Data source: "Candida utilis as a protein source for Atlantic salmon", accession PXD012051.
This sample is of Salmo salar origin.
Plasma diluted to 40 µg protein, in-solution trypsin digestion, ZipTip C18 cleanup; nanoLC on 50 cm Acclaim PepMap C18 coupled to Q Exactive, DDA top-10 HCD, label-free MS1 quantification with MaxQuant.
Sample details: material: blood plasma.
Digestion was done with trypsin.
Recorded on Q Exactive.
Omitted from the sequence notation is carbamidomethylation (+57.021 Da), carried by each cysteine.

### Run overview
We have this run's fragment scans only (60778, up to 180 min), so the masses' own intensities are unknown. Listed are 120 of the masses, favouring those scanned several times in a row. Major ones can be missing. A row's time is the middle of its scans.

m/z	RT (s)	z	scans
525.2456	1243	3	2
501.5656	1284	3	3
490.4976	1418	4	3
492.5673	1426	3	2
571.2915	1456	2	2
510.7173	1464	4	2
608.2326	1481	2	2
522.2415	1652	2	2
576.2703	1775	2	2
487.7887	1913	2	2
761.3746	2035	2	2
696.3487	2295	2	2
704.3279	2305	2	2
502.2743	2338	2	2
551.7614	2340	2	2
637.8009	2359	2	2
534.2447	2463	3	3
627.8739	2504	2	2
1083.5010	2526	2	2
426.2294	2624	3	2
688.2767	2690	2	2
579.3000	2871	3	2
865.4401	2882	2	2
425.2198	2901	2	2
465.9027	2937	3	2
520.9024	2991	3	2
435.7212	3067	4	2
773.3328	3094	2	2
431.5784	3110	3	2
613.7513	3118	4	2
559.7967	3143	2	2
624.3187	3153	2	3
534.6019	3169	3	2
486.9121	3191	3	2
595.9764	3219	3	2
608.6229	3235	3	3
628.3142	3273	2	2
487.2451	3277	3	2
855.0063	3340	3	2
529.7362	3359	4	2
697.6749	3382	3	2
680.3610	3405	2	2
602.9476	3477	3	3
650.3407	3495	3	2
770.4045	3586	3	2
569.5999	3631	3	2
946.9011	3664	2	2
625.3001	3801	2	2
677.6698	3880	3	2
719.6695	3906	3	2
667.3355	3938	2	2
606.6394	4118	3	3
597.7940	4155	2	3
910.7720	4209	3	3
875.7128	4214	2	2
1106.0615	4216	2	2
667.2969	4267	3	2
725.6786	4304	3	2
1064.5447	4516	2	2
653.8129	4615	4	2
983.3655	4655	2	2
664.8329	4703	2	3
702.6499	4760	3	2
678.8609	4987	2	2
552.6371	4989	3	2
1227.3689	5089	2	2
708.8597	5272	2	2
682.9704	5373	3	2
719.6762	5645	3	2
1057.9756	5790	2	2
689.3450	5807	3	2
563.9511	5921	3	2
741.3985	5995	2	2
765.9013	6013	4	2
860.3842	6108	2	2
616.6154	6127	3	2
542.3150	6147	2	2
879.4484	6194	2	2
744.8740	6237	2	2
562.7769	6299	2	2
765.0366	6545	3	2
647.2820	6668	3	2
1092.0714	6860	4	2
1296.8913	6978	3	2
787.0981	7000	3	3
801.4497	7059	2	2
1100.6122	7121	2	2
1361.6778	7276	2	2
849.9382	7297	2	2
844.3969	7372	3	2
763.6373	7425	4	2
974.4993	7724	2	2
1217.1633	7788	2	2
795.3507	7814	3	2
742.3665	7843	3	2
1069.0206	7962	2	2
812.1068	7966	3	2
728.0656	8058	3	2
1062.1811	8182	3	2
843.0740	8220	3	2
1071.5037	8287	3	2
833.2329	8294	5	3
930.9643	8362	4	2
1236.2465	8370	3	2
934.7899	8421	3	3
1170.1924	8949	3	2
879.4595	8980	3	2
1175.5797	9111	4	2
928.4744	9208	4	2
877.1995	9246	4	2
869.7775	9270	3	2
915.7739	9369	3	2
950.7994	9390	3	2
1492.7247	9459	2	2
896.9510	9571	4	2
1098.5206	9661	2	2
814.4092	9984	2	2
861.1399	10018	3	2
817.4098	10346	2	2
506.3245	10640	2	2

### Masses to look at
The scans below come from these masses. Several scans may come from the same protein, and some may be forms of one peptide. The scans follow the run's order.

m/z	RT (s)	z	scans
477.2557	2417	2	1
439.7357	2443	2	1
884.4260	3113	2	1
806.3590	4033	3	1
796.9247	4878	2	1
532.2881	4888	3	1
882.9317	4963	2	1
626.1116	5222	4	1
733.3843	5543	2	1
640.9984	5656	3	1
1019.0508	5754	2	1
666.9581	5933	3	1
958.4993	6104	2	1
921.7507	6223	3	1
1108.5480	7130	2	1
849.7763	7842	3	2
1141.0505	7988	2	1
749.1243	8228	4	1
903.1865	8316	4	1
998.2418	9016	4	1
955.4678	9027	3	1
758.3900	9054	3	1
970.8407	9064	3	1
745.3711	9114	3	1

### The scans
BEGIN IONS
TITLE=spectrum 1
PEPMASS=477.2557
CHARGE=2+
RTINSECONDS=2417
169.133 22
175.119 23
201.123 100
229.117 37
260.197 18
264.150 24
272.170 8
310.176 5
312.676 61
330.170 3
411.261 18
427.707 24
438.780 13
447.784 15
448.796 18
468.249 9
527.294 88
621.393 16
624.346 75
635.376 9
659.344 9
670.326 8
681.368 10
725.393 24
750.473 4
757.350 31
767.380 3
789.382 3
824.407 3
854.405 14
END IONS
Suggested sequence: DITPPGTPR (98%)
Source protein: Complement C4-B (LOC106581002, A0A1S3NRS7)
What each peak is:
175.119: y1
201.123: a2
229.117: b2
264.150: y5++
272.170: y2
312.676: y6++
330.170: b3
468.249: parent-H2O++
527.294: y5
624.346: y6
725.393: y7

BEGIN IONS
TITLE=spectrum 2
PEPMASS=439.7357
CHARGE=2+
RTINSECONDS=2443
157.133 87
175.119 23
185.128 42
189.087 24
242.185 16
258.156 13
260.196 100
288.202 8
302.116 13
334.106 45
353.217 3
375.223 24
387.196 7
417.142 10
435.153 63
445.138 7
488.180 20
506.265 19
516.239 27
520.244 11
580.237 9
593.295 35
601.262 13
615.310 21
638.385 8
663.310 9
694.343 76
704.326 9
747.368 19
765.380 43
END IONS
Suggested sequence: LATSMDIK (99%)
Source protein: Complement C4-B (LOC106581002, A0A1S3NRS7)
What each peak is:
157.133: a2
185.128: b2
189.087: int. TS
242.185: y2-H2O
260.196: y2
334.106: int. SMD
375.223: y3
435.153: int. TSMD
506.265: y4
593.295: y5
601.262: b6-H2O
694.343: y6
747.368: y7-H2O
765.380: y7

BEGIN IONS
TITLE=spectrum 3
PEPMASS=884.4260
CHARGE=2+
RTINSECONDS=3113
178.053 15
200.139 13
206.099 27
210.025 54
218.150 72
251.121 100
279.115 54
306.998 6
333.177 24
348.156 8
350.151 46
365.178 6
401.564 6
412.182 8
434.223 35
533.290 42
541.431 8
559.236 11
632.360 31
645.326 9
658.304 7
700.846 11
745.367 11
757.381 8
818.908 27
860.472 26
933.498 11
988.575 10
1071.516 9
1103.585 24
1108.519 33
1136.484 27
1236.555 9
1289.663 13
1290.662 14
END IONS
Suggested sequence: MFAEGEDKEVVVTDAK (99%)
Source protein: Complement C4-B (LOC106581002, A0A1S3NRS7)
What each peak is:
200.139: y2-H2O
218.150: y2
251.121: a2
279.115: b2
333.177: y3
348.156: int. FAE
350.151: b3
434.223: y4
533.290: y5
632.360: y6
645.326: y12++
700.846: y13-H2O++
745.367: y14++
818.908: y15++
860.472: y8
988.575: y9
1103.585: y10
1136.484: b10
1289.663: y12
1290.662: y12 M+1

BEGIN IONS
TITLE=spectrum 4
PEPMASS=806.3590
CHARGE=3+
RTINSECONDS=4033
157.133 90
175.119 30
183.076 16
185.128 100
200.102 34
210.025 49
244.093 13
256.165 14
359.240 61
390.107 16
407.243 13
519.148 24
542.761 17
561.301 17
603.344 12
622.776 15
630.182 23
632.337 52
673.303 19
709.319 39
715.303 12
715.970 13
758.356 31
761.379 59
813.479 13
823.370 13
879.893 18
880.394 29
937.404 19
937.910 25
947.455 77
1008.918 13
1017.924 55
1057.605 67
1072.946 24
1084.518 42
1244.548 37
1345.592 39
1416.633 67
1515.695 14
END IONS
Suggested sequence: ALAQCDNEVATCHWEASDALR (99%)
Source protein: Complement C4-B (LOC106581002, A0A1S3NRS7)
What each peak is:
157.133: a2
175.119: y1
185.128: b2
200.102: int. AQ
244.093: int. NE
256.165: b3
359.240: y3
390.107: int. CDN
519.148: int. CDNE
542.761: y9++
561.301: y5
622.776: y10++
632.337: y6
673.303: y11++
758.356: y13++
761.379: y7
879.893: y15++
880.394: y15++ M+1
937.404: y16++
937.910: y16++ M+1
947.455: y8
1008.918: y17-NH3++
1072.946: y18-NH3++
1084.518: y9
1244.548: y10
1345.592: y11
1416.633: y12
1515.695: y13

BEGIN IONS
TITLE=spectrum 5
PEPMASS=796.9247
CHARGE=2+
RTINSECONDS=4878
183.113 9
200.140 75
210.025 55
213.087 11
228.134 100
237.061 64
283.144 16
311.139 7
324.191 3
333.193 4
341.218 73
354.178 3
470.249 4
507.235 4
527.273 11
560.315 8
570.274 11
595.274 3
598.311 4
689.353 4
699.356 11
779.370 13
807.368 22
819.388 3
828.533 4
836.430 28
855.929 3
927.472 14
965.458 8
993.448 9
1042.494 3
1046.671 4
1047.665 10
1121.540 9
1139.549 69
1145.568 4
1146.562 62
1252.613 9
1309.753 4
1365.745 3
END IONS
Suggested sequence: NIIIPDVETAGHWK (99%)
Source protein: Complement C4-B (LOC106581002, A0A1S3NRS7)
What each peak is:
200.140: a2
213.087: int. PD
228.134: b2
324.191: b3-NH3
333.193: y2
341.218: b3
470.249: y3
527.273: y4
570.274: y10++
598.311: y5
699.356: y6
927.472: y8
1042.494: y9
1121.540: y10-H2O
1139.549: y10

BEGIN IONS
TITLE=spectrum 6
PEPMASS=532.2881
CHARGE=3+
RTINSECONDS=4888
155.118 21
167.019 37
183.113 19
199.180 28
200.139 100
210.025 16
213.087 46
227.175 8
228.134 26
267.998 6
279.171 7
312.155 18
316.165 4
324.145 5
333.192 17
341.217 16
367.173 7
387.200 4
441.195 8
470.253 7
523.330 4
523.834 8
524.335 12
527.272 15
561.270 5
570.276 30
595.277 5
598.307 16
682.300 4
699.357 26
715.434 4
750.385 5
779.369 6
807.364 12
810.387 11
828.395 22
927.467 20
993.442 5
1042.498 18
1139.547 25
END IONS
Suggested sequence: NIIIPDVETAGHWK picked at isotope +2 (99%)
Source protein: Complement C4-B (LOC106581002, A0A1S3NRS7)
What each peak is:
199.180: int. II-CO
200.139: a2
213.087: int. PD
227.175: int. II
228.134: b2
312.155: int. PDV
316.165: y2-NH3
324.145: int. HW
333.192: y2
341.217: b3
367.173: int. TAGH
441.195: int. PDVE
470.253: y3
527.272: y4
561.270: y10-H2O++
570.276: y10++
598.307: y5
699.357: y6
810.387: y7-H2O
828.395: y7
927.467: y8
1042.498: y9
1139.547: y10

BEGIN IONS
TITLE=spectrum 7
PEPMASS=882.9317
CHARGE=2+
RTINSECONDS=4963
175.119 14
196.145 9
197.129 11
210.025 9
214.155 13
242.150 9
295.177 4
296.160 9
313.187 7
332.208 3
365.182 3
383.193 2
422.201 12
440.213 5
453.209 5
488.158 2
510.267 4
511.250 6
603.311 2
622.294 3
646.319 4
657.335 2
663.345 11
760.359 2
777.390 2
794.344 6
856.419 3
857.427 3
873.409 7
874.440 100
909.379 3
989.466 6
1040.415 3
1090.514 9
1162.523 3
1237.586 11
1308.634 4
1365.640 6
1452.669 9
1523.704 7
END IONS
Suggested sequence: QLASGAFTDPNPLYDR (99%)
Source protein: Complement C4-B (LOC106581002, A0A1S3NRS7)
What each peak is:
175.119: y1
214.155: a2
242.150: b2
295.177: b3-H2O
296.160: b3-NH3
313.187: b3
383.193: b4-NH3
440.213: b5-NH3
453.209: y3
510.267: b6-H2O
511.250: b6-NH3
646.319: y5-NH3
657.335: b7-H2O
663.345: y5
760.359: y6-NH3
777.390: y6
873.409: b9-H2O
874.440: y7
989.466: y8
1090.514: y9
1237.586: y10
1365.640: y12
1452.669: y13
1523.704: y14

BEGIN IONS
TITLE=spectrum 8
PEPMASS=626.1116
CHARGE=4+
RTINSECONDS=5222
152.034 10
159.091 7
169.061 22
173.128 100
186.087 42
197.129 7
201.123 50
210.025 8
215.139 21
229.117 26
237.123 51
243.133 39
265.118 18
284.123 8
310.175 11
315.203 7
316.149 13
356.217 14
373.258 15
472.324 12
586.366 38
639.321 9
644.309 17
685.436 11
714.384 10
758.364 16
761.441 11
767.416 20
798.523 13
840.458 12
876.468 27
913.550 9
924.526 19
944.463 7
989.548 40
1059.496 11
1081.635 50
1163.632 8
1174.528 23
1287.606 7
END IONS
Suggested sequence: GQIEILPFKEHKPADLVNVVVR (90%)
Source protein: Complement C4-B (LOC106581002, A0A1S3NRS7)
What each peak is:
169.061: b2-NH3
186.087: b2
284.123: int. PAD
356.217: int. IEI
373.258: y3
472.324: y4
586.366: y5
639.321: int. PFKEH
685.436: y6
767.416: int. PFKEHK
798.523: y7
913.550: y8
924.526: y16++
1081.635: y10

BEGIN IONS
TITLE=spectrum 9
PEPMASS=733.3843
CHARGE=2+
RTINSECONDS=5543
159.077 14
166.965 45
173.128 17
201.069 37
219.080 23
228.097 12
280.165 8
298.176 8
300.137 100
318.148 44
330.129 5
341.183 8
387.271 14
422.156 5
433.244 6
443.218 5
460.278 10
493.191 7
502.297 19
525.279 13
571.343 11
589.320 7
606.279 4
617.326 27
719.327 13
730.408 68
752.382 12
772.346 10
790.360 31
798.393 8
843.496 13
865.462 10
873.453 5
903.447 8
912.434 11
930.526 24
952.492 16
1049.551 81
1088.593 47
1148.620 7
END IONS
Suggested sequence: MSVVPSLYEEAIK (99%)
Source protein: Complement C4-B (LOC106581002, A0A1S3NRS7)
What each peak is:
201.069: b2-H2O
219.080: b2
280.165: int. PSL-H2O
298.176: int. PSL
300.137: b3-H2O
318.148: b3
330.129: int. EEA
422.156: int. YEE
460.278: y4
493.191: int. YEEA
525.279: y9++
589.320: y5
719.327: int. PSLYEE
752.382: y6
865.462: y7
952.492: y8
1049.551: y9
1148.620: y10

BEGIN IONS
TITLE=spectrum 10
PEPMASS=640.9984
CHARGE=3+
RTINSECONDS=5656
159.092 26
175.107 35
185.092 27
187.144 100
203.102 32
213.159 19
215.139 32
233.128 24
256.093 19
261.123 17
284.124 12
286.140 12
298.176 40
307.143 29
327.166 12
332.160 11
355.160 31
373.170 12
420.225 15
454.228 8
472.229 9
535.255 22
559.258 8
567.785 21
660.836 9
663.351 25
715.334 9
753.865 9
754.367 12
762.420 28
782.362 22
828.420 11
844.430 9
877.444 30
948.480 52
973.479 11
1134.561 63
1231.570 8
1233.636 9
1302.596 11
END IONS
Suggested sequence: TTIVADSVWADVKDICK (99%)
Source protein: Complement C4-B (LOC106581002, A0A1S3NRS7)
What each peak is:
159.092: imm. W
175.107: a2
185.092: b2-H2O
187.144: int. TI-CO
203.102: b2
213.159: int. IV
215.139: int. TI
286.140: int. VAD
298.176: b3-H2O
307.143: y2
373.170: int. VADS
420.225: y3
535.255: y4
567.785: y9++
660.836: y11++
663.351: y5
753.865: y13++
754.367: y13++ M+1
762.420: y6
877.444: y7
948.480: y8
1134.561: y9
1233.636: y10

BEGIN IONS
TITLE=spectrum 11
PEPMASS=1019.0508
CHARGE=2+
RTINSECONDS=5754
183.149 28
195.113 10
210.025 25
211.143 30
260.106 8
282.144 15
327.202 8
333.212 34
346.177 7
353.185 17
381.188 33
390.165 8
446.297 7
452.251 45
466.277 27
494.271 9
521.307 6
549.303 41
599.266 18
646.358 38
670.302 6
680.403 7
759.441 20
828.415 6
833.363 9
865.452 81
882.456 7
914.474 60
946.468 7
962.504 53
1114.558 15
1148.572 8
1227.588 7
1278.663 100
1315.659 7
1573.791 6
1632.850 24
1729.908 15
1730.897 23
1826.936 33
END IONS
Suggested sequence: IPPPPSAVPGLESDAYISVK (90%)
Source protein: Complement C4-B (LOC106581002, A0A1S3NRS7)
What each peak is:
183.149: a2
195.113: int. PP
211.143: b2
282.144: int. PPS
333.212: y3
446.297: y4
452.251: int. PPSAV
549.303: int. PPPSAV
599.266: int. PGLESD
680.403: y6
759.441: b8
865.452: y17++
882.456: y8
962.504: y19++
1278.663: y12
1573.791: b16-H2O
1632.850: y16
1729.908: y17
1730.897: y17 M+1
1826.936: y18

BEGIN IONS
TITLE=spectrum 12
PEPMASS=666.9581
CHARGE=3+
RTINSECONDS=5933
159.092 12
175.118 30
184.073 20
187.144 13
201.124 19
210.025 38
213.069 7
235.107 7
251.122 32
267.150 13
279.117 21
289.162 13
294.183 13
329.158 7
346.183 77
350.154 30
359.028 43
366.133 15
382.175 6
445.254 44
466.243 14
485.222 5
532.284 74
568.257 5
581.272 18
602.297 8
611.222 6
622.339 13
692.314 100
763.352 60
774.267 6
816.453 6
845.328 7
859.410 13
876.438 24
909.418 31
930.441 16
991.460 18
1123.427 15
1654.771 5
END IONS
Suggested sequence: MFAYMNSYDLACSVGGGR (99%)
Source protein: Complement C4-B (LOC106581002, A0A1S3NRS7)
What each peak is:
175.118: y1
235.107: int. AY
251.122: a2
279.117: b2
289.162: y3
329.158: y4-NH3
346.183: y4
350.154: b3
382.175: int. FAY
445.254: y5
532.284: y6
692.314: y7
763.352: y8
845.328: b7
859.410: y9-NH3
876.438: y9
991.460: y10
1123.427: b9

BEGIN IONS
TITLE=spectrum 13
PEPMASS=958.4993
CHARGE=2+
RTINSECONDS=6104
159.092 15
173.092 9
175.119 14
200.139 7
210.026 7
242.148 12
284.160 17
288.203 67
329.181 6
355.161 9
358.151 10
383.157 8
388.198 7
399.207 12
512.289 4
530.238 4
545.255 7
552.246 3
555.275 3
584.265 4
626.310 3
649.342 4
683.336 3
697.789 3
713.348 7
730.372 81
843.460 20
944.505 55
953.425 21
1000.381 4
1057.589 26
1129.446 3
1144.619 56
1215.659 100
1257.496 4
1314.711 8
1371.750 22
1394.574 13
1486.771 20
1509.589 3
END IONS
Suggested sequence: TSIQDGVASITLPTEDLR (99%)
Source protein: Complement C4-B (LOC106581002, A0A1S3NRS7)
What each peak is:
175.119: y1
242.148: int. IQ
284.160: b3-H2O
288.203: y2
329.181: int. SIQ
545.255: b5
584.265: b6-H2O
683.336: b7-H2O
713.348: y6-NH3
730.372: y6
843.460: y7
944.505: y8
1057.589: y9
1144.619: y10
1215.659: y11
1371.750: y13
1486.771: y14

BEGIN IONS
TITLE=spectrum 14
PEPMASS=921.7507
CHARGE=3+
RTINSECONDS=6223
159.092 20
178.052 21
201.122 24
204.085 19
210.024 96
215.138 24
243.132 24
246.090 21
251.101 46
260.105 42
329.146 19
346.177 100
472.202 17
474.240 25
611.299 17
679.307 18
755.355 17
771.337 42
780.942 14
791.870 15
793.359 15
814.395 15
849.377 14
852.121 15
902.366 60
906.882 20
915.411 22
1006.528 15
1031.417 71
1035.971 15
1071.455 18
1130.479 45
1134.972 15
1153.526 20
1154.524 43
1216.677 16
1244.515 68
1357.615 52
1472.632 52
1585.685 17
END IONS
Suggested sequence: YSILENDVEDLDLNVEMCHQNGR (99%)
Source protein: Complement C4-B (LOC106581002, A0A1S3NRS7)
What each peak is:
201.122: int. SI
215.138: int. LE-CO
243.132: int. LE
251.101: b2
329.146: int. NDV
346.177: y3
472.202: int. LEND
474.240: y4
611.299: y5
679.307: y11++
771.337: y6
793.359: y13++
902.366: y7
906.882: y15-NH3++
915.411: y15++
1031.417: y8
1130.479: y9
1134.972: y19-H2O++
1244.515: y10
1357.615: y11
1472.632: y12

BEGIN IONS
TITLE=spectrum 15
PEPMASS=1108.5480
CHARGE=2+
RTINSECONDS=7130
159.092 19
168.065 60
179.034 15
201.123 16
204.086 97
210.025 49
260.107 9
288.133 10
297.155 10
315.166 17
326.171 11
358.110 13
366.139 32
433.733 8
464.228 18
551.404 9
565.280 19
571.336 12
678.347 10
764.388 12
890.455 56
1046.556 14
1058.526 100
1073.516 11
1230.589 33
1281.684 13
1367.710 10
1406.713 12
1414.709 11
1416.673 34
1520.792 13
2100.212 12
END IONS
Suggested sequence: SLNLTGNVWGDPAPEVTWMK picked at isotope +1 (90%)
Source protein: Myomesin 1a (Skelemin) (myom1a, A0ABM3EGU9)
What each peak is:
159.092: imm. W
201.123: b2
288.133: int. TW
297.155: b3-H2O
315.166: b3
326.171: int. PEV
464.228: y3
565.280: y4
890.455: y7
1058.526: y9
1230.589: y11
1416.673: y12

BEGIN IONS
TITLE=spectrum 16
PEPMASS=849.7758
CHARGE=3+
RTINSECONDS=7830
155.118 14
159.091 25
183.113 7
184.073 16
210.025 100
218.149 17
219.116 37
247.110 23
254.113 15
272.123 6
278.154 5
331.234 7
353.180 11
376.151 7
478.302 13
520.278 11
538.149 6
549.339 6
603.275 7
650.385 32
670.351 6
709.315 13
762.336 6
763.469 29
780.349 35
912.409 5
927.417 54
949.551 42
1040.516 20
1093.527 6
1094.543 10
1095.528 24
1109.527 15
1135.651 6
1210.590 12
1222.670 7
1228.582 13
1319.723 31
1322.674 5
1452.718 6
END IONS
Suggested sequence: KTDGSYGAFLSTPSSVWLTAFIAK (99%)
Source protein: Complement C4-B (LOC106581002, A0A1S3NRS7)
What each peak is:
159.091: imm. W
218.149: y2
254.113: int. PSS-H2O
272.123: int. PSS
331.234: y3
478.302: y4
549.339: y5
650.385: y6
670.351: int. PSSVWL
709.315: b7
762.336: b8-H2O
763.469: y7
780.349: b8
927.417: b9
949.551: y8
1040.516: b10
1109.527: b11-H2O
1135.651: y10
1222.670: y11
1228.582: b12
1319.723: y12

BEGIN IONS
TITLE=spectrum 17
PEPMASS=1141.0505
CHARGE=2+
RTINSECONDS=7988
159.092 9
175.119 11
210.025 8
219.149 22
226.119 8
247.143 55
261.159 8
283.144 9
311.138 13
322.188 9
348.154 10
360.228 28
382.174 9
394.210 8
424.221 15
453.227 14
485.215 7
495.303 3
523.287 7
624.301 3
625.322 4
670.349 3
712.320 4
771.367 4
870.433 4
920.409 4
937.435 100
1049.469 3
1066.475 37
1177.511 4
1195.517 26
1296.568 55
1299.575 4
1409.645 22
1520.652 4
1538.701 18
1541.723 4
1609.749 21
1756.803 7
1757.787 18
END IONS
Suggested sequence: VFLYFAEITEEPQCVMFR picked at isotope +2 (99%)
Source protein: Complement C4-B (LOC106581002, A0A1S3NRS7)
What each peak is:
175.119: y1
219.149: a2
226.119: int. PQ
247.143: b2
261.159: int. FL
283.144: int. YF-CO
311.138: int. YF
322.188: y2
348.154: int. FAE
360.228: b3
382.174: int. YFA
424.221: int. FLY
453.227: y3
485.215: int. PQCV
523.287: b4
670.349: b5
712.320: y5
870.433: b7
920.409: y7-NH3
937.435: y7
1049.469: y8-NH3
1066.475: y8
1177.511: y9-H2O
1195.517: y9
1296.568: y10
1409.645: y11
1538.701: y12
1609.749: y13
1756.803: y14

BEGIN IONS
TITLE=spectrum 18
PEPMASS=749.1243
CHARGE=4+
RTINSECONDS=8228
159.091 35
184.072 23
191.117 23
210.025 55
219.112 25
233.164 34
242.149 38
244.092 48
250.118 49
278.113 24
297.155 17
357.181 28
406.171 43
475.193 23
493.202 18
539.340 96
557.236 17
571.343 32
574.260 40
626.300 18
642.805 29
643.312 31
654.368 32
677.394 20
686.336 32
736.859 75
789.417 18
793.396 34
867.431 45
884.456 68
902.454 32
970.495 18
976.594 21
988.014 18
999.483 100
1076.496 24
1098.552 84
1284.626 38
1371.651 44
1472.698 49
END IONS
Suggested sequence: NYQSVLQDAGLAFITSWVDTEDHVRK picked at isotope +1 (98%)
Source protein: Complement C4-B (LOC106581002, A0A1S3NRS7)
What each peak is:
159.091: imm. W
191.117: int. AF-CO
219.112: int. AF
242.149: int. LQ
244.092: int. QD
250.118: a2
278.113: b2
406.171: b3
475.193: b4-H2O
493.202: b4
539.340: y4
574.260: b5-H2O
654.368: y5
686.336: y11++
736.859: y12++
793.396: y13++
867.431: y7-NH3
884.456: y7
902.454: y15++
999.483: y8
1076.496: b10
1098.552: y9
1284.626: y10
1371.651: y11
1472.698: y12

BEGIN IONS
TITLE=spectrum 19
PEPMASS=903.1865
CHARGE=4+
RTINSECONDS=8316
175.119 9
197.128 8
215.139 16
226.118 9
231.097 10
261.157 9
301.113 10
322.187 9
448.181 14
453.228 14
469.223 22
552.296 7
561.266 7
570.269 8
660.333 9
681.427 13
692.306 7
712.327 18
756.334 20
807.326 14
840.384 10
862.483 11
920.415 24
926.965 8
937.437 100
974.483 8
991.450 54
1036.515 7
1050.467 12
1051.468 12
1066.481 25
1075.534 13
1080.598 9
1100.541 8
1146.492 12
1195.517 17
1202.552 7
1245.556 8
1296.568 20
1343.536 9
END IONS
Suggested sequence: YIDHYDIAPNKVFLYFAEITEEPQCVMFR picked at isotope +1 (99%)
Source protein: Complement C4-B (LOC106581002, A0A1S3NRS7)
What each peak is:
175.119: y1
197.128: int. IT-H2O
215.139: int. IT
226.118: int. PQ
231.097: int. TE
322.187: y2
453.228: y3
469.223: y7++
552.296: y4
692.306: b5
712.327: y5
807.326: b6
840.384: y6
920.415: b7
926.965: b15++
937.437: y7
991.450: b8
1066.481: y8
1100.541: b18++
1195.517: y9
1202.552: b10
1296.568: y10

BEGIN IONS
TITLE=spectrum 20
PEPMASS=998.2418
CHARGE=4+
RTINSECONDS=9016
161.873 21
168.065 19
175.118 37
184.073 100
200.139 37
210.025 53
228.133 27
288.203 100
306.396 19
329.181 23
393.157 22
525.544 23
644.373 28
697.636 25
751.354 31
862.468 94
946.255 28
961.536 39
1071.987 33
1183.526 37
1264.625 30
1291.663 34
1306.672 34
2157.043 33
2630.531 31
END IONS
Suggested sequence: NITPEEEVPEAETMLKDDTIAAAAAADTEVFAAAVDIR picked at isotope +2 (60%) or none of these (40%)
Source protein: Uncharacterized protein isoform X1 (LOC106589948, A0A1S3Q909), if the peptide is right
What each peak is:
175.118: y1
200.139: a2
228.133: b2
288.203: y2
329.181: b3
644.373: y6
862.468: y8
961.536: y9
1071.987: b19++
1306.672: y12

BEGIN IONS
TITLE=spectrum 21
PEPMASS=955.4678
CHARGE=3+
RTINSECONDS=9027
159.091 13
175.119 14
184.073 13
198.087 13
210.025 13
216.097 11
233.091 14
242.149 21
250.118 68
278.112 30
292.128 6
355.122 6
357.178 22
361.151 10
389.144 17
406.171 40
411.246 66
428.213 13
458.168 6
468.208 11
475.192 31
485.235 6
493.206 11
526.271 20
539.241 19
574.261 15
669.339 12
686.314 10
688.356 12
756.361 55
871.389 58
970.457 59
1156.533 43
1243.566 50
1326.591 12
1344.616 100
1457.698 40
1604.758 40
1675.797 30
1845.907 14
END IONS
Suggested sequence: NYQSVLQDAGLAFITSWVDTEDHVR (99%)
Source protein: Complement C4-B (LOC106581002, A0A1S3NRS7)
What each peak is:
159.091: imm. W
175.119: y1
198.087: int. QS-H2O
216.097: int. QS
242.149: int. LQ
250.118: a2
278.112: b2
292.128: int. YQ
357.178: int. LQD
389.144: b3-NH3
406.171: b3
411.246: y3
428.213: int. LQDA
475.192: b4-H2O
493.206: b4
526.271: y4
574.261: b5-H2O
756.361: y6
871.389: y7
970.457: y8
1156.533: y9
1243.566: y10
1344.616: y11
1457.698: y12
1604.758: y13
1675.797: y14
1845.907: y16

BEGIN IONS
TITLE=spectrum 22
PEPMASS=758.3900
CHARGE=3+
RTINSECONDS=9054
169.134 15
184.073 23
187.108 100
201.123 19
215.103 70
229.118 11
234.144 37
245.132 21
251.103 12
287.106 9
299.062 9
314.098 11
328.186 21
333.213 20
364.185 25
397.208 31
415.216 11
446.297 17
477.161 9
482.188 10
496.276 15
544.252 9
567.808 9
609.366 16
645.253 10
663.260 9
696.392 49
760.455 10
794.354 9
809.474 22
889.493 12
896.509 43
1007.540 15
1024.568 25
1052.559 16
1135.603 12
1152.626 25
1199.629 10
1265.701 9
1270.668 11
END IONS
Suggested sequence: DVISVEDSYIQQSISYLVSK (99%)
Source protein: Complement C4-B (LOC106581002, A0A1S3NRS7)
What each peak is:
187.108: a2
201.123: int. IS
215.103: b2
229.118: int. VE
234.144: y2
251.103: int. SY
328.186: b3
333.213: y3
364.185: int. SYI
397.208: b4-H2O
415.216: b4
446.297: y4
496.276: b5-H2O
567.808: y10-H2O++
609.366: y5
696.392: y6
809.474: y7
896.509: y8
1007.540: y9-NH3
1024.568: y9
1135.603: y10-NH3
1152.626: y10
1265.701: y11

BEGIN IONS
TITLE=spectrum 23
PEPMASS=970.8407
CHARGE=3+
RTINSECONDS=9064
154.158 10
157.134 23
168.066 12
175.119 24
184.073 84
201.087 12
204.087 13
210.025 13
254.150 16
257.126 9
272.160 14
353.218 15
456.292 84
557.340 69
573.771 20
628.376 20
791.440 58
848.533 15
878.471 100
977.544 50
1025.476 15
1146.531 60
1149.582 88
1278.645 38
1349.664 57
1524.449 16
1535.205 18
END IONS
Suggested sequence: AISVETTAYALLQTVAEGDVSYATPIAR (90%)
Source protein: Complement C4-B (LOC106581002, A0A1S3NRS7)
What each peak is:
157.134: a2
175.119: y1
201.087: int. AE
254.150: b3-H2O
272.160: b3
353.218: b4-H2O
456.292: y4
557.340: y5
628.376: y6
791.440: y7
878.471: y8
977.544: y9
1149.582: y11
1349.664: y13

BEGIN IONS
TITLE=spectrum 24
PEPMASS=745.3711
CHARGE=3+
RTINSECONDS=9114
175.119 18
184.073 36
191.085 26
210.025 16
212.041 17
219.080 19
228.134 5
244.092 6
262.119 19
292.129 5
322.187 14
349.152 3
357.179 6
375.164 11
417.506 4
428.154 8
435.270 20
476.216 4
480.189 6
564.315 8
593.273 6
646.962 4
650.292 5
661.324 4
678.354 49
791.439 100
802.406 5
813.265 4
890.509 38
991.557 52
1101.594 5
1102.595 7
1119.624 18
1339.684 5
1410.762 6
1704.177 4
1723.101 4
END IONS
Suggested sequence: SMFNLTEAGYQTVLNELFR picked at isotope +1 (99%)
Source protein: Myomesin 1a (Skelemin) (myom1a, A0ABM3EGU9)
What each peak is:
175.119: y1
191.085: a2
219.080: b2
228.134: int. NL
244.092: int. NE
262.119: int. FN
292.129: int. YQ
322.187: y2
349.152: int. GYQ
357.179: int. LNE
435.270: y3
480.189: b4
564.315: y4
593.273: b5
661.324: y5-NH3
678.354: y5
791.439: y6
890.509: y7
991.557: y8
1101.594: y9-H2O
1102.595: y9-NH3
1119.624: y9
1339.684: y11

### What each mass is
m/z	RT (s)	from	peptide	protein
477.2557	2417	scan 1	DITPPGTPR	Complement C4-B (A0A1S3NRS7)
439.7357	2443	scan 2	LATSMDIK	Complement C4-B (A0A1S3NRS7)
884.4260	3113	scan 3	MFAEGEDKEVVVTDAK	Complement C4-B (A0A1S3NRS7)
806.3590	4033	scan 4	ALAQCDNEVATCHWEASDALR	Complement C4-B (A0A1S3NRS7)
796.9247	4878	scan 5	NIIIPDVETAGHWK	Complement C4-B (A0A1S3NRS7)
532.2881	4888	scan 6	NIIIPDVETAGHWK picked at isotope +2	Complement C4-B (A0A1S3NRS7)
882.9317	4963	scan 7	QLASGAFTDPNPLYDR	Complement C4-B (A0A1S3NRS7)
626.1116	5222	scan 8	GQIEILPFKEHKPADLVNVVVR	Complement C4-B (A0A1S3NRS7)
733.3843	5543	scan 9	MSVVPSLYEEAIK	Complement C4-B (A0A1S3NRS7)
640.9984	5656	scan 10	TTIVADSVWADVKDICK	Complement C4-B (A0A1S3NRS7)
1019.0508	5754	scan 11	IPPPPSAVPGLESDAYISVK	Complement C4-B (A0A1S3NRS7)
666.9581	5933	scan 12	MFAYMNSYDLACSVGGGR	Complement C4-B (A0A1S3NRS7)
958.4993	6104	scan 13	TSIQDGVASITLPTEDLR	Complement C4-B (A0A1S3NRS7)
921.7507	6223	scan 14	YSILENDVEDLDLNVEMCHQNGR	Complement C4-B (A0A1S3NRS7)
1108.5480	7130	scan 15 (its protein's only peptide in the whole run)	SLNLTGNVWGDPAPEVTWMK picked at isotope +1	myom1a (rests on one peptide)
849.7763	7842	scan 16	KTDGSYGAFLSTPSSVWLTAFIAK	Complement C4-B (A0A1S3NRS7)
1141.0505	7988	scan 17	VFLYFAEITEEPQCVMFR picked at isotope +2	Complement C4-B (A0A1S3NRS7)
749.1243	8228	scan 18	NYQSVLQDAGLAFITSWVDTEDHVRK picked at isotope +1	Complement C4-B (A0A1S3NRS7)
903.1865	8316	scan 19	YIDHYDIAPNKVFLYFAEITEEPQCVMFR picked at isotope +1	Complement C4-B (A0A1S3NRS7)
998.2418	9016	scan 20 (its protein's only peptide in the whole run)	NITPEEEVPEAETMLKDDTIAAAAAADTEVFAAAVDIR picked at isotope +2 (uncertain)	Uncharacterized protein isoform X1 (A0A1S3Q909), if the peptide is right (rests on one peptide)
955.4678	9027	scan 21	NYQSVLQDAGLAFITSWVDTEDHVR	Complement C4-B (A0A1S3NRS7)
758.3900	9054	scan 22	DVISVEDSYIQQSISYLVSK	Complement C4-B (A0A1S3NRS7)
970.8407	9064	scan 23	AISVETTAYALLQTVAEGDVSYATPIAR	Complement C4-B (A0A1S3NRS7)
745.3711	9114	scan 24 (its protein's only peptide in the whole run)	SMFNLTEAGYQTVLNELFR picked at isotope +1	myom1a (rests on one peptide)

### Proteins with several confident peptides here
- Scans 1, 2, 3, 4, 5, 6, 7, 8, 9, 10, 11, 12, 13, 14, 16, 17, 18, 19, 21, 22 and 23: 20 peptides of Complement C4-B (LOC106581002, A0A1S3NRS7). These scans cover residues 85-97, 193-206, 292-309, 426-449, 484-492, 546-584, 614-657, 953-972, 1050-1073, 1080-1115, 1203-1223, 1238-1265, 1293-1315 and 1482-1510 of its 1716 residues.
- Scans 15 and 24: 2 peptides of Myomesin 1a (Skelemin) (myom1a, A0ABM3EGU9). These scans cover residues 1246-1264 and 1396-1415 of its 1480 residues.